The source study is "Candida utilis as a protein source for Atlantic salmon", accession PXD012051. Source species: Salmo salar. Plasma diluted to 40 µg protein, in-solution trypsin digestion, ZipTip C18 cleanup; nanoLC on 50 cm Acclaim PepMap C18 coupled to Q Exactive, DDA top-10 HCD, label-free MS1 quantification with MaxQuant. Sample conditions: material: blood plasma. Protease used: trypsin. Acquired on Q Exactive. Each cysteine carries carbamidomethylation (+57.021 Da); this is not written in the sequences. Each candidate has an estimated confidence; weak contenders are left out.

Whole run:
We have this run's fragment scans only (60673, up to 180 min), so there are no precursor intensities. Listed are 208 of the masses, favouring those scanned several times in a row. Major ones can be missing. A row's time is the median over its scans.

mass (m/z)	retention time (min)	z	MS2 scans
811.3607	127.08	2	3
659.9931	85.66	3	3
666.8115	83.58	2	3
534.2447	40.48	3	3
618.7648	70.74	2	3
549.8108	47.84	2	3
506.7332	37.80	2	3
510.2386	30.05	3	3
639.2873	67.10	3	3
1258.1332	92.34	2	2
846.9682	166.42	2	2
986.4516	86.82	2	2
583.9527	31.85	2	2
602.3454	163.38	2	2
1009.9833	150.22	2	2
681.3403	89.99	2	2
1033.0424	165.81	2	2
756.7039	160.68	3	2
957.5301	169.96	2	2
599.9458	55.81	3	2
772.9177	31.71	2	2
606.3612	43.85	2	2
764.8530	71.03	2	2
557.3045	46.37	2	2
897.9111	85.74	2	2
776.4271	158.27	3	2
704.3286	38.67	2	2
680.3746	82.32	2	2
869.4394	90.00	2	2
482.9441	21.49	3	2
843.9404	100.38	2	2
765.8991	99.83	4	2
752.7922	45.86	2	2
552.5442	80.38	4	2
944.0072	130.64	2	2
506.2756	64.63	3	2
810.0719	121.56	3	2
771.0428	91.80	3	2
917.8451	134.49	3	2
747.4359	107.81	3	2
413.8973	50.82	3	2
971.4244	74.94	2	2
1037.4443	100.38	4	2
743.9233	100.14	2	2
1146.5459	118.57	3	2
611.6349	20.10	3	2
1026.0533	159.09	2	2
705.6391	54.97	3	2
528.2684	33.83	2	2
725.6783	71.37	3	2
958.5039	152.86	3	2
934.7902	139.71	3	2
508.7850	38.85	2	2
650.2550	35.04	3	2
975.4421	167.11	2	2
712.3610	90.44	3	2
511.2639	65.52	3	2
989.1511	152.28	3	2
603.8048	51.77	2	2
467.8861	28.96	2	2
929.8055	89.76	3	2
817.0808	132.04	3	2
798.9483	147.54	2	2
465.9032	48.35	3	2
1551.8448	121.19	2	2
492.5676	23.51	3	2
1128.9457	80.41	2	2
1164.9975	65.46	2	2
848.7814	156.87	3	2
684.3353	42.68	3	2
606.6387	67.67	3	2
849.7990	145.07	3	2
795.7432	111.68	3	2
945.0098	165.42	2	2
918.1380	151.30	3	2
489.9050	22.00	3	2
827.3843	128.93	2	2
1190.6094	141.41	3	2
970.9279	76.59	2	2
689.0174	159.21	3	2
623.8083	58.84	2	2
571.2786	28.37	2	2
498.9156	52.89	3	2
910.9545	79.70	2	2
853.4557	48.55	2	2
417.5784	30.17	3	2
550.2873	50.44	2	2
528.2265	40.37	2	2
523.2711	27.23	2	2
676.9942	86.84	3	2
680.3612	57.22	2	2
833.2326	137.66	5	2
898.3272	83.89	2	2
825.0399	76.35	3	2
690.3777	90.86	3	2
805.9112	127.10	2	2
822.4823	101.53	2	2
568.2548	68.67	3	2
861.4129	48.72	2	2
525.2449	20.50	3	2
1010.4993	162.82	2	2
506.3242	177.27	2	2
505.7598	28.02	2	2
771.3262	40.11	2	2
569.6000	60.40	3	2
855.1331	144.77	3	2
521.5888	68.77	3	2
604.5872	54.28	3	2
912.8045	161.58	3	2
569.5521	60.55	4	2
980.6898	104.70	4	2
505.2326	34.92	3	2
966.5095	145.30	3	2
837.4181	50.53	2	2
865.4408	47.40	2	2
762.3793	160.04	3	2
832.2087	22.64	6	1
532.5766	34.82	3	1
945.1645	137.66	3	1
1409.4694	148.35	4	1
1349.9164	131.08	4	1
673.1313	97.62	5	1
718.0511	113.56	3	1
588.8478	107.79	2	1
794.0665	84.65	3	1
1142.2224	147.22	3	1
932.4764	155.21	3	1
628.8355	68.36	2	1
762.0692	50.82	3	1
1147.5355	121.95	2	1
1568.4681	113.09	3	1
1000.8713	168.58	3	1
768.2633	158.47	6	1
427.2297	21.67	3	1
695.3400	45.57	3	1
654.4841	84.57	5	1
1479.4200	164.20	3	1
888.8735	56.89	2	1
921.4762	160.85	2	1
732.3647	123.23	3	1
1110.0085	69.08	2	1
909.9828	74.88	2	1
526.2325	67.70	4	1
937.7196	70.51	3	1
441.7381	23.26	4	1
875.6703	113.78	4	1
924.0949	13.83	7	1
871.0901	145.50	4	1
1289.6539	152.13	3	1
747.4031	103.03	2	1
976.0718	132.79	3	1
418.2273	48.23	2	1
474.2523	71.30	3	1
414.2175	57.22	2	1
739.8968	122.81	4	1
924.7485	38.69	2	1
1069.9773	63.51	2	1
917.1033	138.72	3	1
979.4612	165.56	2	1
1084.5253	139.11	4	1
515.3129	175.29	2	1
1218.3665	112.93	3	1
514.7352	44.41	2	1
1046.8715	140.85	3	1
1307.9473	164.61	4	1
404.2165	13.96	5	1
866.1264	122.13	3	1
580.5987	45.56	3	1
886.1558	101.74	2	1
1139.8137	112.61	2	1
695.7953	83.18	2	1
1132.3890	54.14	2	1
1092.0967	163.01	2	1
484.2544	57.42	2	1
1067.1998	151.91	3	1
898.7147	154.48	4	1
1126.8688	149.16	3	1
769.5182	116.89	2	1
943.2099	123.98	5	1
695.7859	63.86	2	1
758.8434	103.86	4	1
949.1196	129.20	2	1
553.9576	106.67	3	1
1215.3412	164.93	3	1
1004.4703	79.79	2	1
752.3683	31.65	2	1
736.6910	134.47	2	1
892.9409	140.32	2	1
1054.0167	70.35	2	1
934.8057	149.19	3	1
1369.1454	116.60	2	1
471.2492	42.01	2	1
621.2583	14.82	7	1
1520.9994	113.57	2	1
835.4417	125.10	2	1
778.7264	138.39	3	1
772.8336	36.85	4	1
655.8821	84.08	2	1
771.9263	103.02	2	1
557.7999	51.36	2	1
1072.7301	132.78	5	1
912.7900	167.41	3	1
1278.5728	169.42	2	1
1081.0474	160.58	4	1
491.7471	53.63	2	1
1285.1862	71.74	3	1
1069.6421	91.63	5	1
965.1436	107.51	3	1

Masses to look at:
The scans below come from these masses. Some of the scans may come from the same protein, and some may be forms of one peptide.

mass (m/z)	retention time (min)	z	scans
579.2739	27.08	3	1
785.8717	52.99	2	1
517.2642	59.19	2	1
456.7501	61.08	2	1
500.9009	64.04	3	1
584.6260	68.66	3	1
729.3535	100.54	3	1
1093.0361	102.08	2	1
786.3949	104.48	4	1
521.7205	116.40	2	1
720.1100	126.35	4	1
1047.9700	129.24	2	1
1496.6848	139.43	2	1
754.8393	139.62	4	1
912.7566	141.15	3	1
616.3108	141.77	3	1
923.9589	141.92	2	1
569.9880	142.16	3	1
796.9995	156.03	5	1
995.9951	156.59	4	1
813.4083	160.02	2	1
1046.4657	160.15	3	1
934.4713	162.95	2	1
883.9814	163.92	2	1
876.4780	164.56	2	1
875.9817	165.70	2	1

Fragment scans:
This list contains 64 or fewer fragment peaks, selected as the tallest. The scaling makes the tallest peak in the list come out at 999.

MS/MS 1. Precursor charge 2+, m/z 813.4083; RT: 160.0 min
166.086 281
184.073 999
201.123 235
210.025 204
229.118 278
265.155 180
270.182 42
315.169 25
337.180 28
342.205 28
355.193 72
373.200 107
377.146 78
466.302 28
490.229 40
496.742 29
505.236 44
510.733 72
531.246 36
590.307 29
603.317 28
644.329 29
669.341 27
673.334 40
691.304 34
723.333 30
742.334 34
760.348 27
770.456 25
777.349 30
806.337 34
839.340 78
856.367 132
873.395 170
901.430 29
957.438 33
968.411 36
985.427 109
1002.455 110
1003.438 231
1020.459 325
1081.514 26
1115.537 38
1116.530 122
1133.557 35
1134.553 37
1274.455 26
Fragment matches: {"y1": 166.09, "y2": 265.16, "int(NSL)": 315.17, "int(LVE)": 342.21, "int(DNF)": 377.15, "int(LDNF)": 490.23, "b5": 531.25, "b6": 644.33, "b7-NH3": 742.33, "b8-NH3": 856.37, "b8": 873.40, "b9-H2O": 1002.46, "b9-NH3": 1003.44, "b9": 1020.46, "b10-H2O": 1115.54, "b10-NH3": 1116.53, "b10": 1133.56, "b10 isotope": 1134.55}
Candidates:
  LTDNSLDNFLVEVF	firm, 99%
Source protein: Inter-alpha-trypsin inhibitor heavy chain H3 (LOC106565822, A0A1S3LD30)

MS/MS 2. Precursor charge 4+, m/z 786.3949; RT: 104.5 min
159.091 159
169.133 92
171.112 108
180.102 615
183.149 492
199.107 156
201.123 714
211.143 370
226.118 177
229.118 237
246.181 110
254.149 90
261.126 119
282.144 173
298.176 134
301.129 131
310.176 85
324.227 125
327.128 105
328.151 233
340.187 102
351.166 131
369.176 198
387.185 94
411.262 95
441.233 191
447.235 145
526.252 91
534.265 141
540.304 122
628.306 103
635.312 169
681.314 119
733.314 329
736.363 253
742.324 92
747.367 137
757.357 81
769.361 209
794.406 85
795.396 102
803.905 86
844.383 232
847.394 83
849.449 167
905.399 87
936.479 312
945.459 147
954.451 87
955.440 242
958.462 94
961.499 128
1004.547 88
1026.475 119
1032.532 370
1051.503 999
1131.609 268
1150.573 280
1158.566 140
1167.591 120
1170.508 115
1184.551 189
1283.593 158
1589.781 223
Fragment matches: {"a2": 201.12, "b2": 229.12, "b3-H2O": 282.14, "int(SPL)": 298.18, "y2": 310.18, "int(PLL)": 324.23, "int(PDN)": 327.13, "b4-H2O": 369.18, "b4": 387.19, "int(SPLL)": 411.26, "y3": 447.24, "y9++": 526.25, "y4": 534.27, "int(PLLSE)": 540.30, "y5": 635.31, "y6": 736.36, "y14++": 795.40, "y7": 849.45, "y8": 936.48, "y16++": 945.46, "y9": 1051.50, "y10": 1150.57, "y14": 1589.78}
Candidates:
  EVASPLLSEVDLHYPDNLVN[+0.9840]SLTTSHYK	good, 90%
Source protein: Inter-alpha-trypsin inhibitor heavy chain H3 (LOC106565822, A0A1S3LD30)

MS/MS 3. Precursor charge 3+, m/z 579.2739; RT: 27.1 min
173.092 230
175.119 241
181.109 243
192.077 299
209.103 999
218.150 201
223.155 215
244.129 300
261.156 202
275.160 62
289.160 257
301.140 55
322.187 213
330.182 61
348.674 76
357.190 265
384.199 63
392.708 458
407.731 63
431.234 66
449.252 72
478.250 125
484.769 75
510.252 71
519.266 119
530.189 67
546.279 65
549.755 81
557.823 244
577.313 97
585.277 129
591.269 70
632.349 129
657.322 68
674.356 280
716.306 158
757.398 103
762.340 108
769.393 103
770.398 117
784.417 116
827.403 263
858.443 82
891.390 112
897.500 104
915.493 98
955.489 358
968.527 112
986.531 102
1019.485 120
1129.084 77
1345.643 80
Fragment matches: {"a2": 181.11, "b2": 209.10, "b3": 322.19, "y8-CH4SO++": 478.25, "y8++": 510.25, "y5-NH3": 657.32, "y5": 674.36, "b6": 716.31, "y6-CH4SO": 757.40, "y7-CH4SO": 858.44, "y8-CH4SO": 955.49, "y8": 1019.49}
Candidates:
  AHISFCPTM[+15.9949]DQQRK picked at isotope +1	fair, 65%
Source protein: Inter-alpha-trypsin inhibitor heavy chain H3 (LOC106565822, A0A1S3LD30), if the peptide is right

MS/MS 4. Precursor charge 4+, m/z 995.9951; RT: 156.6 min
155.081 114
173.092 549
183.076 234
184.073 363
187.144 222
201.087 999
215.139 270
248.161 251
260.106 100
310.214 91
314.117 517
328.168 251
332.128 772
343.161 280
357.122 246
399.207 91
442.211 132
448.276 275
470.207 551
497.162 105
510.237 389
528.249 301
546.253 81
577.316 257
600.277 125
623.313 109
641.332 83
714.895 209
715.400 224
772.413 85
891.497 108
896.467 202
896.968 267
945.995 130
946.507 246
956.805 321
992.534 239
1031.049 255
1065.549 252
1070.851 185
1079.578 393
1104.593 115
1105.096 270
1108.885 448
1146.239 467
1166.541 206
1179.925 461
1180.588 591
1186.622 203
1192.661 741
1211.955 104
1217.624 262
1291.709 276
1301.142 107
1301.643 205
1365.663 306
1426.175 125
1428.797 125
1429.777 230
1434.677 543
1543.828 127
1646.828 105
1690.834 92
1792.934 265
Fragment matches: {"a2": 173.09, "b2-H2O": 183.08, "int(LT-CO)": 187.14, "b2": 201.09, "int(LT)": 215.14, "y2": 248.16, "b3-H2O": 314.12, "b3": 332.13, "int(LND)": 343.16, "y4": 448.28, "int(HEDD)": 497.16, "b5-H2O": 528.25, "b5": 546.25, "y5": 577.32, "b6-H2O": 641.33, "y12++": 714.90, "y12++ isotope": 715.40, "b7": 772.41, "y7": 891.50, "y15++": 896.47, "y15++ isotope": 896.97, "y16++": 946.00, "y8": 992.53, "y18++": 1031.05, "y9": 1079.58, "y19++": 1104.59, "y19++ isotope": 1105.10, "y10": 1192.66, "y11": 1291.71, "y22++": 1301.14, "y22++ isotope": 1301.64, "y23++": 1365.66, "y12": 1428.80, "y13": 1543.83}
Candidates:
  EAMLTILNDLHEDDYFGIVTFDHVISTWKESLTK	firm, 99%
Source protein: Inter-alpha-trypsin inhibitor heavy chain H3 (LOC106565822, A0A1S3LD30)

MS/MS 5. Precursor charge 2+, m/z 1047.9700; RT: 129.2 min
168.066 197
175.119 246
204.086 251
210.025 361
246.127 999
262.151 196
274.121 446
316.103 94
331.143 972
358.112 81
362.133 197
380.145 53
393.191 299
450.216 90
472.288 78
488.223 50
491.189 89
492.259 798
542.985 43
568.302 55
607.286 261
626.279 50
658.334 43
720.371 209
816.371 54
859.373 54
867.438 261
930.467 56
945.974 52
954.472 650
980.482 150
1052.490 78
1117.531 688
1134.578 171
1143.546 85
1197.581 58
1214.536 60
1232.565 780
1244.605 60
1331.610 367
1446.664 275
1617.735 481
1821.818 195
Fragment matches: {"y1": 175.12, "a2": 246.13, "y2": 262.15, "b2": 274.12, "b3": 331.14, "y3": 393.19, "y4": 492.26, "y5": 607.29, "y6": 720.37, "y7": 867.44, "y8": 954.47, "y9": 1117.53, "y10": 1232.57, "y12": 1446.66, "y16": 1821.82}
Candidates:
  CLGFGNDVDYSFLDVMSR	firm, 99%
Source protein: Inter-alpha-trypsin inhibitor heavy chain H3 (LOC106565822, A0A1S3LD30)

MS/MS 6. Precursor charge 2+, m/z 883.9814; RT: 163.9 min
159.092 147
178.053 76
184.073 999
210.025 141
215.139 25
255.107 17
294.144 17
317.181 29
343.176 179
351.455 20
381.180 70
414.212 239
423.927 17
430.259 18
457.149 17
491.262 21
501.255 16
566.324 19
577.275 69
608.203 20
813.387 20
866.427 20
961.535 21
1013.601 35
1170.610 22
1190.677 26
Fragment matches: {"imm. W": 159.09, "y2": 294.14, "y3-CH4SO": 317.18, "b2": 343.18, "y3": 381.18, "b3": 414.21, "b4": 577.28, "y9-CH4SO": 1013.60, "y10": 1190.68}
Candidates:
  [+43.0058]-LWAYLTIQQLLSM[+15.9949]K	tentative, 40%
Source protein: Inter-alpha-trypsin inhibitor heavy chain H3 (LOC106565822, A0A1S3LD30), if the peptide is right

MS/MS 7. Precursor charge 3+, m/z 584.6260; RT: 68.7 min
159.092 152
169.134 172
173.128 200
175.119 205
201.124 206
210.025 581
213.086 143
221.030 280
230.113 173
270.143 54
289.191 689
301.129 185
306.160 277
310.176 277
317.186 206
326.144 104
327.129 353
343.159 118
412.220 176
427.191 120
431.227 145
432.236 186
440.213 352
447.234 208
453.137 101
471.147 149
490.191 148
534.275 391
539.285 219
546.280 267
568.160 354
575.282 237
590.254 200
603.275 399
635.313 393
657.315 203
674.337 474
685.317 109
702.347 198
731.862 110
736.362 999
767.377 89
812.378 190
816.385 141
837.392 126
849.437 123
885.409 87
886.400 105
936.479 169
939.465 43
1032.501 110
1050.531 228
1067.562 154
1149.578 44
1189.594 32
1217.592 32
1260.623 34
Compared with scan 2, this peptide measures about 1390.69 Da lighter. Shared peaks include that scan's y2, y3, y5, y6, y7 and y8.
Fragment matches: {"y2": 310.18, "int(TSH)": 326.14, "int(PDN)": 327.13, "int(DNL)": 343.16, "int(TTSH)": 427.19, "int(PDNL)": 440.21, "y3": 447.23, "b4": 490.19, "a5": 575.28, "b5": 603.28, "y5": 635.31, "b6-NH3": 685.32, "b6": 702.35, "y6": 736.36, "b7": 816.39, "y7": 849.44, "b8-H2O": 885.41, "b8-NH3": 886.40, "y8": 936.48, "y9-H2O": 1032.50, "y9": 1050.53, "y10": 1149.58}
Candidates:
  YPDNLVNSLTTSHYK	firm, 99%
Source protein: Inter-alpha-trypsin inhibitor heavy chain H3 (LOC106565822, A0A1S3LD30)

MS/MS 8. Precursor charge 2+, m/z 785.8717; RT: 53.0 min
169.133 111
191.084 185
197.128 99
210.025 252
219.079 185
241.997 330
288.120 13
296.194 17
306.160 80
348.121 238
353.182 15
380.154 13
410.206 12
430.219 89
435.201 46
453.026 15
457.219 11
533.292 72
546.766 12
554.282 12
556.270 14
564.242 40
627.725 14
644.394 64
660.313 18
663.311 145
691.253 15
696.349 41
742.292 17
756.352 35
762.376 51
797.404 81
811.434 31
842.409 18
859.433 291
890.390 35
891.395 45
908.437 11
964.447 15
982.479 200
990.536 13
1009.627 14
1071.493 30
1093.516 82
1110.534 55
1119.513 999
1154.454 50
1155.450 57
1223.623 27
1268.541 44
Fragment matches: {"a2": 191.08, "b2": 219.08, "int(TGE)": 288.12, "b3": 348.12, "y5": 533.29, "y10-H2O++": 546.77, "y6": 696.35, "y7": 797.40, "y8-NH3": 908.44, "y9": 982.48, "y10-NH3": 1093.52, "y10": 1110.53, "y11": 1223.62}
Candidates:
  SMEIQGQTYTGEVK	firm, 99%
Source protein: Inter-alpha-trypsin inhibitor heavy chain H3 (LOC106565822, A0A1S3LD30)

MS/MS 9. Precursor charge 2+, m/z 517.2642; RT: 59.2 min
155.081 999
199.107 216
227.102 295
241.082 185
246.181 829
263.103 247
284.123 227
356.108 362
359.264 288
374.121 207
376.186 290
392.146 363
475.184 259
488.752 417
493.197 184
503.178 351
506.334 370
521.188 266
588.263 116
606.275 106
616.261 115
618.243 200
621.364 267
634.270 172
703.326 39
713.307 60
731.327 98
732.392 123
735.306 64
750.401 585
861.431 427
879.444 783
Fragment matches: {"b2": 155.08, "int(PE-CO)": 199.11, "int(PE)": 227.10, "y2": 246.18, "int(DF)": 263.10, "b3": 284.12, "int(EED-H2O)": 356.11, "y3": 359.26, "int(EED)": 374.12, "int(DFI)": 376.19, "int(EDF)": 392.15, "y8++": 488.75, "y4": 506.33, "int(EEDF)": 521.19, "int(PEEDF)": 618.24, "y5": 621.36, "int(PEEDFI)": 731.33, "y6-H2O": 732.39, "y6": 750.40, "y7-H2O": 861.43, "y7": 879.44}
Candidates:
  GPEEDFIVK	firm, 99%
Source protein: Inter-alpha-trypsin inhibitor heavy chain H3 (LOC106565822, A0A1S3LD30)

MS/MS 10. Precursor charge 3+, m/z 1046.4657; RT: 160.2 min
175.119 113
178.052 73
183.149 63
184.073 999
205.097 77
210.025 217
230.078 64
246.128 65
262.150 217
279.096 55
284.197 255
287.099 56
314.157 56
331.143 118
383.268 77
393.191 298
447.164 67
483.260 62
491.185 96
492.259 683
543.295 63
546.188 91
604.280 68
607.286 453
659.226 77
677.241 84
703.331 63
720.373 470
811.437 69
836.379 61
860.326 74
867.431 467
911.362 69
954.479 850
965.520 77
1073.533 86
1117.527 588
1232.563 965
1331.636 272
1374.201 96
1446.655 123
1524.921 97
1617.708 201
Fragment matches: {"y1": 175.12, "int(GF)": 205.10, "int(ND)": 230.08, "y2": 262.15, "int(DY)": 279.10, "int(GND)": 287.10, "int(CLG)": 331.14, "y3": 393.19, "y4": 492.26, "b6": 546.19, "y5": 607.29, "y6-NH3": 703.33, "y6": 720.37, "y7": 867.43, "y8": 954.48, "y9": 1117.53, "y10": 1232.56, "y11": 1331.64, "y12": 1446.66, "y14": 1617.71}
Candidates:
  DAMGGNM[+15.9949]SLFCLGFGNDVDYSFLDVMSR picked at isotope +3	tentative, 60%
  DAM[+15.9949]GGNMSLFCLGFGNDVDYSFLDVMSR picked at isotope +3	speculative, 25%
Same sequence; the site is what is uncertain.
Source protein: Inter-alpha-trypsin inhibitor heavy chain H3 (LOC106565822, A0A1S3LD30)

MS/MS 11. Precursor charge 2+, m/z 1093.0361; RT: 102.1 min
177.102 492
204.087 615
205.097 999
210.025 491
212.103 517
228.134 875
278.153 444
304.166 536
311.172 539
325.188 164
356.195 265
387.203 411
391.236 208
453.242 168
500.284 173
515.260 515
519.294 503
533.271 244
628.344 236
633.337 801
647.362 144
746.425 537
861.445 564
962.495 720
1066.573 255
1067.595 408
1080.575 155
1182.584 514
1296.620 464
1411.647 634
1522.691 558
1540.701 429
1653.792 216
Fragment matches: {"a2": 177.10, "b2": 205.10, "int(VQ)": 228.13, "y2": 278.15, "b3": 304.17, "int(INGA)": 356.20, "y3": 391.24, "b5-H2O": 515.26, "y5": 519.29, "b5": 533.27, "b6-H2O": 628.34, "y6": 633.34, "y7": 746.43, "y8": 861.45, "y9": 962.50, "y11": 1182.58, "y12": 1296.62, "y13": 1411.65, "y14-NH3": 1522.69}
Candidates:
  GFVQTIQDNGYTDINGALMK	firm, 99%
Source protein: Inter-alpha-trypsin inhibitor heavy chain H3 (LOC106565822, A0A1S3LD30)

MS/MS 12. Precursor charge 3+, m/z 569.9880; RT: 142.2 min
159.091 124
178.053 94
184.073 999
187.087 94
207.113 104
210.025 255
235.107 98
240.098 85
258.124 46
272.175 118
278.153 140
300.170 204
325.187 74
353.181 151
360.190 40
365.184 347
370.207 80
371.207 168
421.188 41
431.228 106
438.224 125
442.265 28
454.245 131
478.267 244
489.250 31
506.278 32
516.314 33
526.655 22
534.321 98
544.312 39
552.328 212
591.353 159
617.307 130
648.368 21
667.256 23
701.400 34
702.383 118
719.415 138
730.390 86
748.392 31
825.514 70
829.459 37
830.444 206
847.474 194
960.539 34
Fragment matches: {"imm. W": 159.09, "int(AY-CO)": 207.11, "int(AY)": 235.11, "int(WA)": 258.12, "a2": 272.18, "y2": 278.15, "b2": 300.17, "y3": 365.18, "int(IQQ)": 370.21, "b3": 371.21, "int(WAY)": 421.19, "int(QLLS)": 442.27, "y4": 478.27, "y5": 591.35, "y6-H2O": 701.40, "y6-NH3": 702.38, "y6": 719.42, "b6-H2O": 730.39, "b6": 748.39, "y7-H2O": 829.46, "y7-NH3": 830.44, "y7": 847.47}
Candidates:
  LWAYLTIQQLLSMK	firm, 99%
Source protein: Inter-alpha-trypsin inhibitor heavy chain H3 (LOC106565822, A0A1S3LD30)

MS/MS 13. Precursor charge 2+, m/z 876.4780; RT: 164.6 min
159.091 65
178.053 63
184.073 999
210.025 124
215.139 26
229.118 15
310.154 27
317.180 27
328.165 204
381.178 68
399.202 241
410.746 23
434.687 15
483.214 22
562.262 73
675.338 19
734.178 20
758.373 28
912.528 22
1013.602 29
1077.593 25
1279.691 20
Fragment matches: {"imm. W": 159.09, "b2-H2O": 310.15, "y3-CH4SO": 317.18, "b2": 328.17, "y3": 381.18, "b3": 399.20, "b4": 562.26, "b5": 675.34, "b6-H2O": 758.37, "y9": 1077.59}
Candidates:
  [+27.9949]-LWAYLTIQQLLSM[+15.9949]K	tentative, 40%
Source protein: Inter-alpha-trypsin inhibitor heavy chain H3 (LOC106565822, A0A1S3LD30), if the peptide is right

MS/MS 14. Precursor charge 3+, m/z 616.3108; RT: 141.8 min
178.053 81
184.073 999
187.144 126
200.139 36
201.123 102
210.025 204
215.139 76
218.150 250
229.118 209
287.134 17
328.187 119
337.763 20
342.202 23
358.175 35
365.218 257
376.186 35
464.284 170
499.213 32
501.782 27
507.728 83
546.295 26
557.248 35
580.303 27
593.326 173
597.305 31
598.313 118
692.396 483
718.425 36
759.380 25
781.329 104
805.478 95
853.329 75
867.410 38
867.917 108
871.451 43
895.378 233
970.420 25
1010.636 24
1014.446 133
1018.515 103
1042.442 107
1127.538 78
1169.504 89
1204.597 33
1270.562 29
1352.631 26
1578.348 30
Fragment matches: {"a2": 187.14, "y2-H2O": 200.14, "y2-NH3": 201.12, "b2": 215.14, "y2": 218.15, "int(VE)": 229.12, "int(VEV)": 328.19, "int(LVE)": 342.20, "int(EVF-H2O)": 358.18, "y3": 365.22, "int(EVF)": 376.19, "y4": 464.28, "y5": 593.33, "y6": 692.40, "y13++": 759.38, "b7": 781.33, "y7": 805.48, "y15++": 867.41, "b8": 895.38, "a9": 1014.45, "b9": 1042.44}
Candidates:
  LTDNSLDNFLVEVFAK with a sodium ion in place of a proton (+21.982 Da); the site is not settled	good, 90%
Source protein: Inter-alpha-trypsin inhibitor heavy chain H3 (LOC106565822, A0A1S3LD30)

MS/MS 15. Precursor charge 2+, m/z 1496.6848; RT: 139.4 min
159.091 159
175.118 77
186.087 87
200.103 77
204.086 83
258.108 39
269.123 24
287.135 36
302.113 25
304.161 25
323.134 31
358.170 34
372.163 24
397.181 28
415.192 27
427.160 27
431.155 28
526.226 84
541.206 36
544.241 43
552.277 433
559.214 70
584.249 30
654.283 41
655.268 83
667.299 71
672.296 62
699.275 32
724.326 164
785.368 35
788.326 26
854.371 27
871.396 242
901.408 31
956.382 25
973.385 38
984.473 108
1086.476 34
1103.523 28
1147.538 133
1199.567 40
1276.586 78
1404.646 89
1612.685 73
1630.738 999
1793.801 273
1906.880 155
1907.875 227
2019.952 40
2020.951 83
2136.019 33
Fragment matches: {"imm. W": 159.09, "y1": 175.12, "b2": 186.09, "int(QA)": 200.10, "int(QE)": 258.11, "y2-NH3": 287.14, "int(WD)": 302.11, "y2": 304.16, "int(QASA)": 358.17, "b5-H2O": 397.18, "b5": 415.19, "int(EWD)": 431.16, "b6-NH3": 526.23, "int(EWDI)": 544.24, "y4": 552.28, "int(QEWD)": 559.21, "b7-H2O": 654.28, "b7-NH3": 655.27, "y5": 667.30, "b7": 672.30, "y6": 724.33, "y7-NH3": 854.37, "y7": 871.40, "b9-NH3": 956.38, "y8": 984.47, "b10": 1086.48, "y9": 1147.54, "b11": 1199.57, "y10": 1276.59, "y11": 1404.65, "y13": 1630.74, "y14": 1793.80, "y15": 1906.88, "y15 isotope": 1907.88, "y16": 2019.95, "y16 isotope": 2020.95}
Candidates:
  GQASAQEWDILYPEQEYIFGDFTER	firm, 99%
Source protein: Inter-alpha-trypsin inhibitor heavy chain H3 (LOC106565822, A0A1S3LD30)

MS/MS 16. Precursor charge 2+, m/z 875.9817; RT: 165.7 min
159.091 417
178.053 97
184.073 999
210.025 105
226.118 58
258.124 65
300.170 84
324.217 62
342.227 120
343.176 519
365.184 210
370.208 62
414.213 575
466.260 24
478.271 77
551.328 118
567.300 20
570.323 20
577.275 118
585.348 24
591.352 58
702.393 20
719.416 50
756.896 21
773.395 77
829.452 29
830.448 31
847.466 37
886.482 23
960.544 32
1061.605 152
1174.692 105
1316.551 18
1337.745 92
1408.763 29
Compared with scan 12, the neutral mass is about 43.01 Da heavier. The peaks in common include scan 12's y3, y4, y5, y6 and y7. Moved by the same mass: that scan's b2 to 343.18, b3 to 414.21.
Fragment matches: {"imm. W": 159.09, "int(WA)": 258.12, "b2": 343.18, "y3": 365.18, "int(IQQ)": 370.21, "b3": 414.21, "y4": 478.27, "b4": 577.28, "y5": 591.35, "y6-NH3": 702.39, "y6": 719.42, "b6-H2O": 773.40, "y7-H2O": 829.45, "y7-NH3": 830.45, "y7": 847.47, "b7-H2O": 886.48, "y8": 960.54, "y9": 1061.61, "y10": 1174.69, "y11": 1337.75, "y12": 1408.76}
Candidates:
  [+43.0058]-LWAYLTIQQLLSMK	good, 90%
Source protein: Inter-alpha-trypsin inhibitor heavy chain H3 (LOC106565822, A0A1S3LD30)

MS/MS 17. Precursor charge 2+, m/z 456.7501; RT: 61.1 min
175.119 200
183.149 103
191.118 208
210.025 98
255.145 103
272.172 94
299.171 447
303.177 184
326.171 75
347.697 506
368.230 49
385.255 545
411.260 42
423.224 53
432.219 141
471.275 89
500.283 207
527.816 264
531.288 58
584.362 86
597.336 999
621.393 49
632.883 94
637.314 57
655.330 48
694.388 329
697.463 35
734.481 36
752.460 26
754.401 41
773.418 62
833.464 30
Fragment matches: {"y1": 175.12, "a2": 191.12, "y2-NH3": 255.15, "y2": 272.17, "y5++": 299.17, "int(PDL)": 326.17, "y6++": 347.70, "y3-NH3": 368.23, "y3": 385.26, "int(PPDL)": 423.22, "y4": 500.28, "y5": 597.34, "y6": 694.39}
Candidates:
  FAPPDLPR	firm, 99%
Source protein: Inter-alpha-trypsin inhibitor heavy chain H3 (LOC106565822, A0A1S3LD30)

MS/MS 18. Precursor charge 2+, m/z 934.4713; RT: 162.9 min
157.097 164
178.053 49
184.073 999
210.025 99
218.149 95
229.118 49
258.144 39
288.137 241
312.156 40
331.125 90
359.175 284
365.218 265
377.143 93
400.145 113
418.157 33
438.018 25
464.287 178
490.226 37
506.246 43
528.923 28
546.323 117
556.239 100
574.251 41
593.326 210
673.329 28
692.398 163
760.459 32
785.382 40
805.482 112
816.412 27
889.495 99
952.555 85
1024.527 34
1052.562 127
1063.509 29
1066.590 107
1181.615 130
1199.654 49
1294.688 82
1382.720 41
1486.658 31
Against scan 14, the neutral mass is about 21.02 Da heavier. Recurring here: that scan's y2, y3, y4, y5, y6 and y7.
Fragment matches: {"b1": 157.10, "y2": 218.15, "b2": 258.14, "int(TDN)": 331.13, "y3": 365.22, "int(DNF)": 377.14, "int(TDNS)": 418.16, "y4": 464.29, "int(LDNF)": 490.23, "b5-H2O": 556.24, "b5": 574.25, "y5": 593.33, "y6": 692.40, "y7": 805.48, "y8": 952.56, "y9": 1066.59, "y10": 1181.62, "y11": 1294.69}
Candidates:
  [+43.0058]-LTDNSLDNFLVEVFAK	good, 85%
Source protein: Inter-alpha-trypsin inhibitor heavy chain H3 (LOC106565822, A0A1S3LD30)

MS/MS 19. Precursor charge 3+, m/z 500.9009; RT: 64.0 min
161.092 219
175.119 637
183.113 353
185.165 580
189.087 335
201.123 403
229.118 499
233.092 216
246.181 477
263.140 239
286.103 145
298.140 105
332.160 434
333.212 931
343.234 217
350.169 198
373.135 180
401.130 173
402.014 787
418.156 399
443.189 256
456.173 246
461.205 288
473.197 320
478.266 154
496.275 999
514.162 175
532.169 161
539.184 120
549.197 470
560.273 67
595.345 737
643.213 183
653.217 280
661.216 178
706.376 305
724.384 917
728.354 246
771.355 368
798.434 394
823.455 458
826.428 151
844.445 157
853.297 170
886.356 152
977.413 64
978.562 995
Fragment matches: {"a2": 161.09, "b2": 189.09, "int(EV-CO)": 201.12, "int(EV)": 229.12, "y2": 246.18, "int(VY)": 263.14, "b3-H2O": 286.10, "int(VYS-H2O)": 332.16, "y3": 333.21, "int(VYS)": 350.17, "b4-NH3": 401.13, "b4": 418.16, "y4-H2O": 478.27, "y4": 496.28, "b5-NH3": 532.17, "b5": 549.20, "y5": 595.35, "b6-NH3": 661.22, "y6-H2O": 706.38, "y6": 724.38, "y7": 823.46}
Candidates:
  STDNMEVEVYSVK	firm, 99%
Source protein: Inter-alpha-trypsin inhibitor heavy chain H3 (LOC106565822, A0A1S3LD30)

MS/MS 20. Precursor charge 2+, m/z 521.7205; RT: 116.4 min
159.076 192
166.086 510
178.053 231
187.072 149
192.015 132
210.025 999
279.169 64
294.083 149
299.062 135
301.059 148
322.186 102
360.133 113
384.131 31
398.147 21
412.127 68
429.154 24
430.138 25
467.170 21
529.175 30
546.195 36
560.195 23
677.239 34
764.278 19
Fragment matches: {"a2": 159.08, "y1": 166.09, "b2": 187.07, "y2": 279.17, "int(MGGN)": 360.13, "b6-NH3": 529.18, "b6": 546.20, "b7": 677.24, "b8": 764.28}
Candidates:
  DAMGGNMSLF	firm, 99%
Source protein: Inter-alpha-trypsin inhibitor heavy chain H3 (LOC106565822, A0A1S3LD30)

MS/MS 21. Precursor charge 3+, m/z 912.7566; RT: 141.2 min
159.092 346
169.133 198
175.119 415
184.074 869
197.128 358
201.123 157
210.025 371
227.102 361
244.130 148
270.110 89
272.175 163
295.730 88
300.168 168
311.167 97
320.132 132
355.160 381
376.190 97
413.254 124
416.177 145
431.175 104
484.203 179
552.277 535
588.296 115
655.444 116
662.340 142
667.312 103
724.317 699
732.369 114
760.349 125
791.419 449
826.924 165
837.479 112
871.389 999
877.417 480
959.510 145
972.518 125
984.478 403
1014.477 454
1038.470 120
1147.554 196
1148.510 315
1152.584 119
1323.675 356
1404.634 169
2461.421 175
Relative to scan 15, the neutral mass is about 256.11 Da lighter. Recurring here: scan 15's y1, y4, y5, y6, y7, y8, y9 and y11.
Fragment matches: {"imm. W": 159.09, "y1": 175.12, "b3-NH3": 270.11, "int(PEQ)": 355.16, "b4": 416.18, "int(PEQE)": 484.20, "y4": 552.28, "y5": 667.31, "y6": 724.32, "int(PEQEYI)": 760.35, "y7": 871.39, "y8": 984.48, "y9": 1147.55, "y11": 1404.63}
Candidates:
  SAQEWDILYPEQEYIFGDFTER	good, 90%
Source protein: Inter-alpha-trypsin inhibitor heavy chain H3 (LOC106565822, A0A1S3LD30)

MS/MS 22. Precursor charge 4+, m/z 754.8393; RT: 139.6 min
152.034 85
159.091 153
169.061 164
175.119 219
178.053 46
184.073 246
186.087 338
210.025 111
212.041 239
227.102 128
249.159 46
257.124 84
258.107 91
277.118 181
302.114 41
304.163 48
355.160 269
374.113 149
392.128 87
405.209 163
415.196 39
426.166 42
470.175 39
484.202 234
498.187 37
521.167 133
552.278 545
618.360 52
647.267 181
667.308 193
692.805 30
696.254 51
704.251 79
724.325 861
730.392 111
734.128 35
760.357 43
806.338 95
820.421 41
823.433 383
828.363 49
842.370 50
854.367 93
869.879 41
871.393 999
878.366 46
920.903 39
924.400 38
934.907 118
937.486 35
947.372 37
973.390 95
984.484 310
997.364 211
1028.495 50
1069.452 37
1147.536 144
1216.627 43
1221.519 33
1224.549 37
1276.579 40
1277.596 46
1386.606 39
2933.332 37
Against scan 15, this peptide measures about 23.97 Da heavier. Recurring here: scan 15's y2, y4, y5, y6, y7, y8, y9 and y10. Moved by the same mass: scan 15's b7 to 696.25.
Fragment matches: {"imm. W": 159.09, "b2-NH3": 169.06, "y1": 175.12, "b2": 186.09, "int(PE)": 227.10, "b3": 257.12, "int(EQ)": 258.11, "int(WD)": 302.11, "y2": 304.16, "int(PEQ)": 355.16, "y3": 405.21, "b5": 415.20, "int(PEQE)": 484.20, "y4": 552.28, "int(PEQEY)": 647.27, "y5": 667.31, "b7": 696.25, "y6": 724.33, "int(PEQEYI)": 760.36, "y7-NH3": 854.37, "y7": 871.39, "y8": 984.48, "b9": 997.36, "y9": 1147.54, "y10": 1276.58, "b12": 1386.61}
Candidates:
  GQASAQEWDILYPEQEYIFGDFTER with an aluminium ion in place of three protons (+23.958 Da); the site is not settled	good, 90%
Source protein: Inter-alpha-trypsin inhibitor heavy chain H3 (LOC106565822, A0A1S3LD30)

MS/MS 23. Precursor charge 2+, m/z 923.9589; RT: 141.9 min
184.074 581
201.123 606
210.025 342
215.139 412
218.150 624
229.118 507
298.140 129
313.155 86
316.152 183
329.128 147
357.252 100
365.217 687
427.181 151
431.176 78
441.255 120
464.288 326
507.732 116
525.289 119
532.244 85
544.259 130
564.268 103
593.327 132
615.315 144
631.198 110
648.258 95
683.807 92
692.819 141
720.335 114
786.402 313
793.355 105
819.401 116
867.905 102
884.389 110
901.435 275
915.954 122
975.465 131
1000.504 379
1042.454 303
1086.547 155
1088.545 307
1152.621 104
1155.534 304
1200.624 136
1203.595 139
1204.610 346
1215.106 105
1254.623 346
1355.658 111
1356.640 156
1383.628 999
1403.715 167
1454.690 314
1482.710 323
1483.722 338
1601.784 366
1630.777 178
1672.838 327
The same neutral mass as scan 14, at another charge and at about the same time. Shared peaks include scan 14's b2, b9, y2, y3, y4 and y5.
Fragment matches: {"y2-NH3": 201.12, "b2": 215.14, "y2": 218.15, "int(VE)": 229.12, "y3": 365.22, "b4-NH3": 427.18, "y4": 464.29, "y9-NH3++": 525.29, "y5": 593.33, "b9": 1042.45, "b10": 1155.53, "y10": 1203.60, "b11": 1254.62, "b12": 1383.63, "y12": 1403.72, "b13": 1482.71, "b13 isotope": 1483.72}
Candidates:
  LTDNSLDNFLVEVFAK and a sodium ion in place of a proton (+21.982 Da), position not fixed by the fragments	good, 90%
Source protein: Inter-alpha-trypsin inhibitor heavy chain H3 (LOC106565822, A0A1S3LD30)

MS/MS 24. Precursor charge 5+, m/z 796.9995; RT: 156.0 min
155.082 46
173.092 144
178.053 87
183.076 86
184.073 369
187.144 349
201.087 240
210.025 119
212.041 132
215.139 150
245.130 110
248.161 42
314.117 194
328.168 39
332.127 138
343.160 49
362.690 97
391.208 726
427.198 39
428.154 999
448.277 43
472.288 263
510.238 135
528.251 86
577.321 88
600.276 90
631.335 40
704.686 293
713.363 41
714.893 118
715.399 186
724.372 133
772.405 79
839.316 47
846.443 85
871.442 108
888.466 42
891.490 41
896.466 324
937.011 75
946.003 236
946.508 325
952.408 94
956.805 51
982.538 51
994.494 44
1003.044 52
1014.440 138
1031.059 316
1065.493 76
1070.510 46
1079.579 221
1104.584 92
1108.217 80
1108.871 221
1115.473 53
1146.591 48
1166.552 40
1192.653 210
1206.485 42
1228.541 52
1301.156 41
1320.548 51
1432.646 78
The same neutral mass as scan 4, in a different charge state. Recurring here: that scan's y9, y10, y12++, y15++, y16++, y18++, y19++ and y22++.
Fragment matches: {"a2": 173.09, "b2-H2O": 183.08, "b2": 201.09, "y2": 248.16, "b3-H2O": 314.12, "b3": 332.13, "int(LND)": 343.16, "b4-H2O": 427.20, "y4": 448.28, "b5-H2O": 528.25, "y5": 577.32, "y12++": 714.89, "y12++ isotope": 715.40, "y13++": 772.41, "y7": 891.49, "y15++": 896.47, "y16-H2O++": 937.01, "y16++": 946.00, "y16++ isotope": 946.51, "b16-NH3++": 952.41, "y18++": 1031.06, "y27+++": 1070.51, "y9": 1079.58, "y19++": 1104.58, "y28+++": 1108.22, "y10": 1192.65, "y22++": 1301.16}
Candidates:
  EAMLTILNDLHEDDYFGIVTFDHVISTWKESLTK	firm, 99%
Source protein: Inter-alpha-trypsin inhibitor heavy chain H3 (LOC106565822, A0A1S3LD30)

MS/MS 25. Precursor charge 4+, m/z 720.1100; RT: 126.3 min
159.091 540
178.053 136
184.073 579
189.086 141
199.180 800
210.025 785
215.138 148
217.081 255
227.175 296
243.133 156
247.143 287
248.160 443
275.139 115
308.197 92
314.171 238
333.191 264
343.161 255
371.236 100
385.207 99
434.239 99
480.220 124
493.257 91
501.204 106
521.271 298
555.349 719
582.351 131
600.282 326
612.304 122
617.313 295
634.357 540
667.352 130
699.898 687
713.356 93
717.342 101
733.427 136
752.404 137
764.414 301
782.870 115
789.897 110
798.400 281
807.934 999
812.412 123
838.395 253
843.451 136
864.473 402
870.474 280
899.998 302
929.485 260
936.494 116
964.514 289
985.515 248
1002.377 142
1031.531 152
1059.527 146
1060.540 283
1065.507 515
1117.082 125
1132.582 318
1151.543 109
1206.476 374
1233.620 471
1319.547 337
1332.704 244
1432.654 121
Fragment matches: {"imm. W": 159.09, "a2": 199.18, "b2": 227.18, "y2": 333.19, "int(LND)": 343.16, "y3": 434.24, "int(NDLH)": 480.22, "y8++": 493.26, "y4": 521.27, "y10++": 617.31, "y5": 634.36, "y6": 733.43, "y7": 870.47, "y8": 985.52, "y9": 1132.58, "y10": 1233.62, "y11": 1332.70, "b12": 1432.65}
Candidates:
  ILNDLHEDDYFGIVTFDHVISTWK	firm, 99%
Source protein: Inter-alpha-trypsin inhibitor heavy chain H3 (LOC106565822, A0A1S3LD30)

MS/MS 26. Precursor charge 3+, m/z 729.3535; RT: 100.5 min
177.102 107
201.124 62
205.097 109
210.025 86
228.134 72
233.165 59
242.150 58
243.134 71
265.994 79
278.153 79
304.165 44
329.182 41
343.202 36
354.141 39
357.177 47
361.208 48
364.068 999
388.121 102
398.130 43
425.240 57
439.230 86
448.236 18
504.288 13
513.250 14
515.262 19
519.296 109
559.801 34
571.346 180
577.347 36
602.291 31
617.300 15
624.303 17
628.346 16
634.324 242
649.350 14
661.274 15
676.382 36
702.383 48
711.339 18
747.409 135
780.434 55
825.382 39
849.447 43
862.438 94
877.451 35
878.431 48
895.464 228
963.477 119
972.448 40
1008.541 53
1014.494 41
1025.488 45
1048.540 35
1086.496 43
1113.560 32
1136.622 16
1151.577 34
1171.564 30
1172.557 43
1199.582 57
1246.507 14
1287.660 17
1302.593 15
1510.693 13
Against scan 11, the neutral mass is about 0.98 Da heavier. Recurring here: that scan's b2, b3, y2 and y5. Moved by the same mass: scan 11's y6 to 634.32, y7 to 747.41, y8 to 862.44, y9 to 963.48.
Fragment matches: {"a2": 177.10, "b2": 205.10, "int(GAL)": 242.15, "y2": 278.15, "b3": 304.17, "int(VQT)": 329.18, "int(IQD)": 357.18, "b5-H2O": 515.26, "y5": 519.30, "y6-NH3": 617.30, "b6-H2O": 628.35, "y6": 634.32, "y7": 747.41, "y8": 862.44, "y9": 963.48}
Candidates:
  GFVQTIQDNGYTDIN[+0.9840]GALMK	good, 90%
Source protein: Inter-alpha-trypsin inhibitor heavy chain H3 (LOC106565822, A0A1S3LD30)

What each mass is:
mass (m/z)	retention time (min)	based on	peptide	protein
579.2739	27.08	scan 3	AHISFCPTM[+15.9949]DQQRK picked at isotope +1 (uncertain)	Inter-alpha-trypsin inhibitor heavy chain H3 (A0A1S3LD30), if the peptide is right
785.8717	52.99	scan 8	SMEIQGQTYTGEVK	Inter-alpha-trypsin inhibitor heavy chain H3 (A0A1S3LD30)
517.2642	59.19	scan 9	GPEEDFIVK	Inter-alpha-trypsin inhibitor heavy chain H3 (A0A1S3LD30)
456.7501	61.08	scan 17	FAPPDLPR	Inter-alpha-trypsin inhibitor heavy chain H3 (A0A1S3LD30)
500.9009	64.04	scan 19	STDNMEVEVYSVK	Inter-alpha-trypsin inhibitor heavy chain H3 (A0A1S3LD30)
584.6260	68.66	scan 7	YPDNLVNSLTTSHYK	Inter-alpha-trypsin inhibitor heavy chain H3 (A0A1S3LD30)
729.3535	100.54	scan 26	GFVQTIQDNGYTDIN[+0.9840]GALMK	Inter-alpha-trypsin inhibitor heavy chain H3 (A0A1S3LD30)
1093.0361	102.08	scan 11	GFVQTIQDNGYTDINGALMK	Inter-alpha-trypsin inhibitor heavy chain H3 (A0A1S3LD30)
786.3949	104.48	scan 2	EVASPLLSEVDLHYPDNLVN[+0.9840]SLTTSHYK	Inter-alpha-trypsin inhibitor heavy chain H3 (A0A1S3LD30)
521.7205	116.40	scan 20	DAMGGNMSLF	Inter-alpha-trypsin inhibitor heavy chain H3 (A0A1S3LD30)
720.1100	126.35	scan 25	ILNDLHEDDYFGIVTFDHVISTWK	Inter-alpha-trypsin inhibitor heavy chain H3 (A0A1S3LD30)
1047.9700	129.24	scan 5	CLGFGNDVDYSFLDVMSR	Inter-alpha-trypsin inhibitor heavy chain H3 (A0A1S3LD30)
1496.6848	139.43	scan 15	GQASAQEWDILYPEQEYIFGDFTER	Inter-alpha-trypsin inhibitor heavy chain H3 (A0A1S3LD30)
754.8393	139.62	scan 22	GQASAQEWDILYPEQEYIFGDFTER with an aluminium ion in place of three protons (+23.958 Da) (unlocalised)	Inter-alpha-trypsin inhibitor heavy chain H3 (A0A1S3LD30)
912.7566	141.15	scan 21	SAQEWDILYPEQEYIFGDFTER	Inter-alpha-trypsin inhibitor heavy chain H3 (A0A1S3LD30)
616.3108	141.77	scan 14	LTDNSLDNFLVEVFAK and a sodium ion in place of a proton (+21.982 Da), position not fixed by the fragments	Inter-alpha-trypsin inhibitor heavy chain H3 (A0A1S3LD30)
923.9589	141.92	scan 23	LTDNSLDNFLVEVFAK and a sodium ion in place of a proton (+21.982 Da), position not fixed by the fragments	Inter-alpha-trypsin inhibitor heavy chain H3 (A0A1S3LD30)
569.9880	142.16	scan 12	LWAYLTIQQLLSMK	Inter-alpha-trypsin inhibitor heavy chain H3 (A0A1S3LD30)
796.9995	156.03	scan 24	EAMLTILNDLHEDDYFGIVTFDHVISTWKESLTK	Inter-alpha-trypsin inhibitor heavy chain H3 (A0A1S3LD30)
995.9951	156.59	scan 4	EAMLTILNDLHEDDYFGIVTFDHVISTWKESLTK	Inter-alpha-trypsin inhibitor heavy chain H3 (A0A1S3LD30)
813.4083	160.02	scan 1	LTDNSLDNFLVEVF	Inter-alpha-trypsin inhibitor heavy chain H3 (A0A1S3LD30)
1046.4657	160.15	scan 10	DAMGGNM[+15.9949]SLFCLGFGNDVDYSFLDVMSR picked at isotope +3 (site uncertain)	Inter-alpha-trypsin inhibitor heavy chain H3 (A0A1S3LD30)
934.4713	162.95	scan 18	[+43.0058]-LTDNSLDNFLVEVFAK	Inter-alpha-trypsin inhibitor heavy chain H3 (A0A1S3LD30)
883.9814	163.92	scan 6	[+43.0058]-LWAYLTIQQLLSM[+15.9949]K (only a guess)	Inter-alpha-trypsin inhibitor heavy chain H3 (A0A1S3LD30), if the peptide is right
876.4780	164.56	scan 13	[+27.9949]-LWAYLTIQQLLSM[+15.9949]K (only a guess)	Inter-alpha-trypsin inhibitor heavy chain H3 (A0A1S3LD30), if the peptide is right
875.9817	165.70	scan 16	[+43.0058]-LWAYLTIQQLLSMK	Inter-alpha-trypsin inhibitor heavy chain H3 (A0A1S3LD30)

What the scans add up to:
- Scans 1, 2, 4, 5, 7, 8, 9, 10, 11, 12, 14, 15, 16, 17, 18, 19, 20, 21, 22, 23, 24, 25 and 26: 17 peptides of Inter-alpha-trypsin inhibitor heavy chain H3 (LOC106565822, A0A1S3LD30). These scans cover residues 47-59, 103-116, 283-290, 315-348, 359-378, 424-451, 476-503 and 517-580 of its 909 residues. Scans 3, 6 and 13 may belong here too.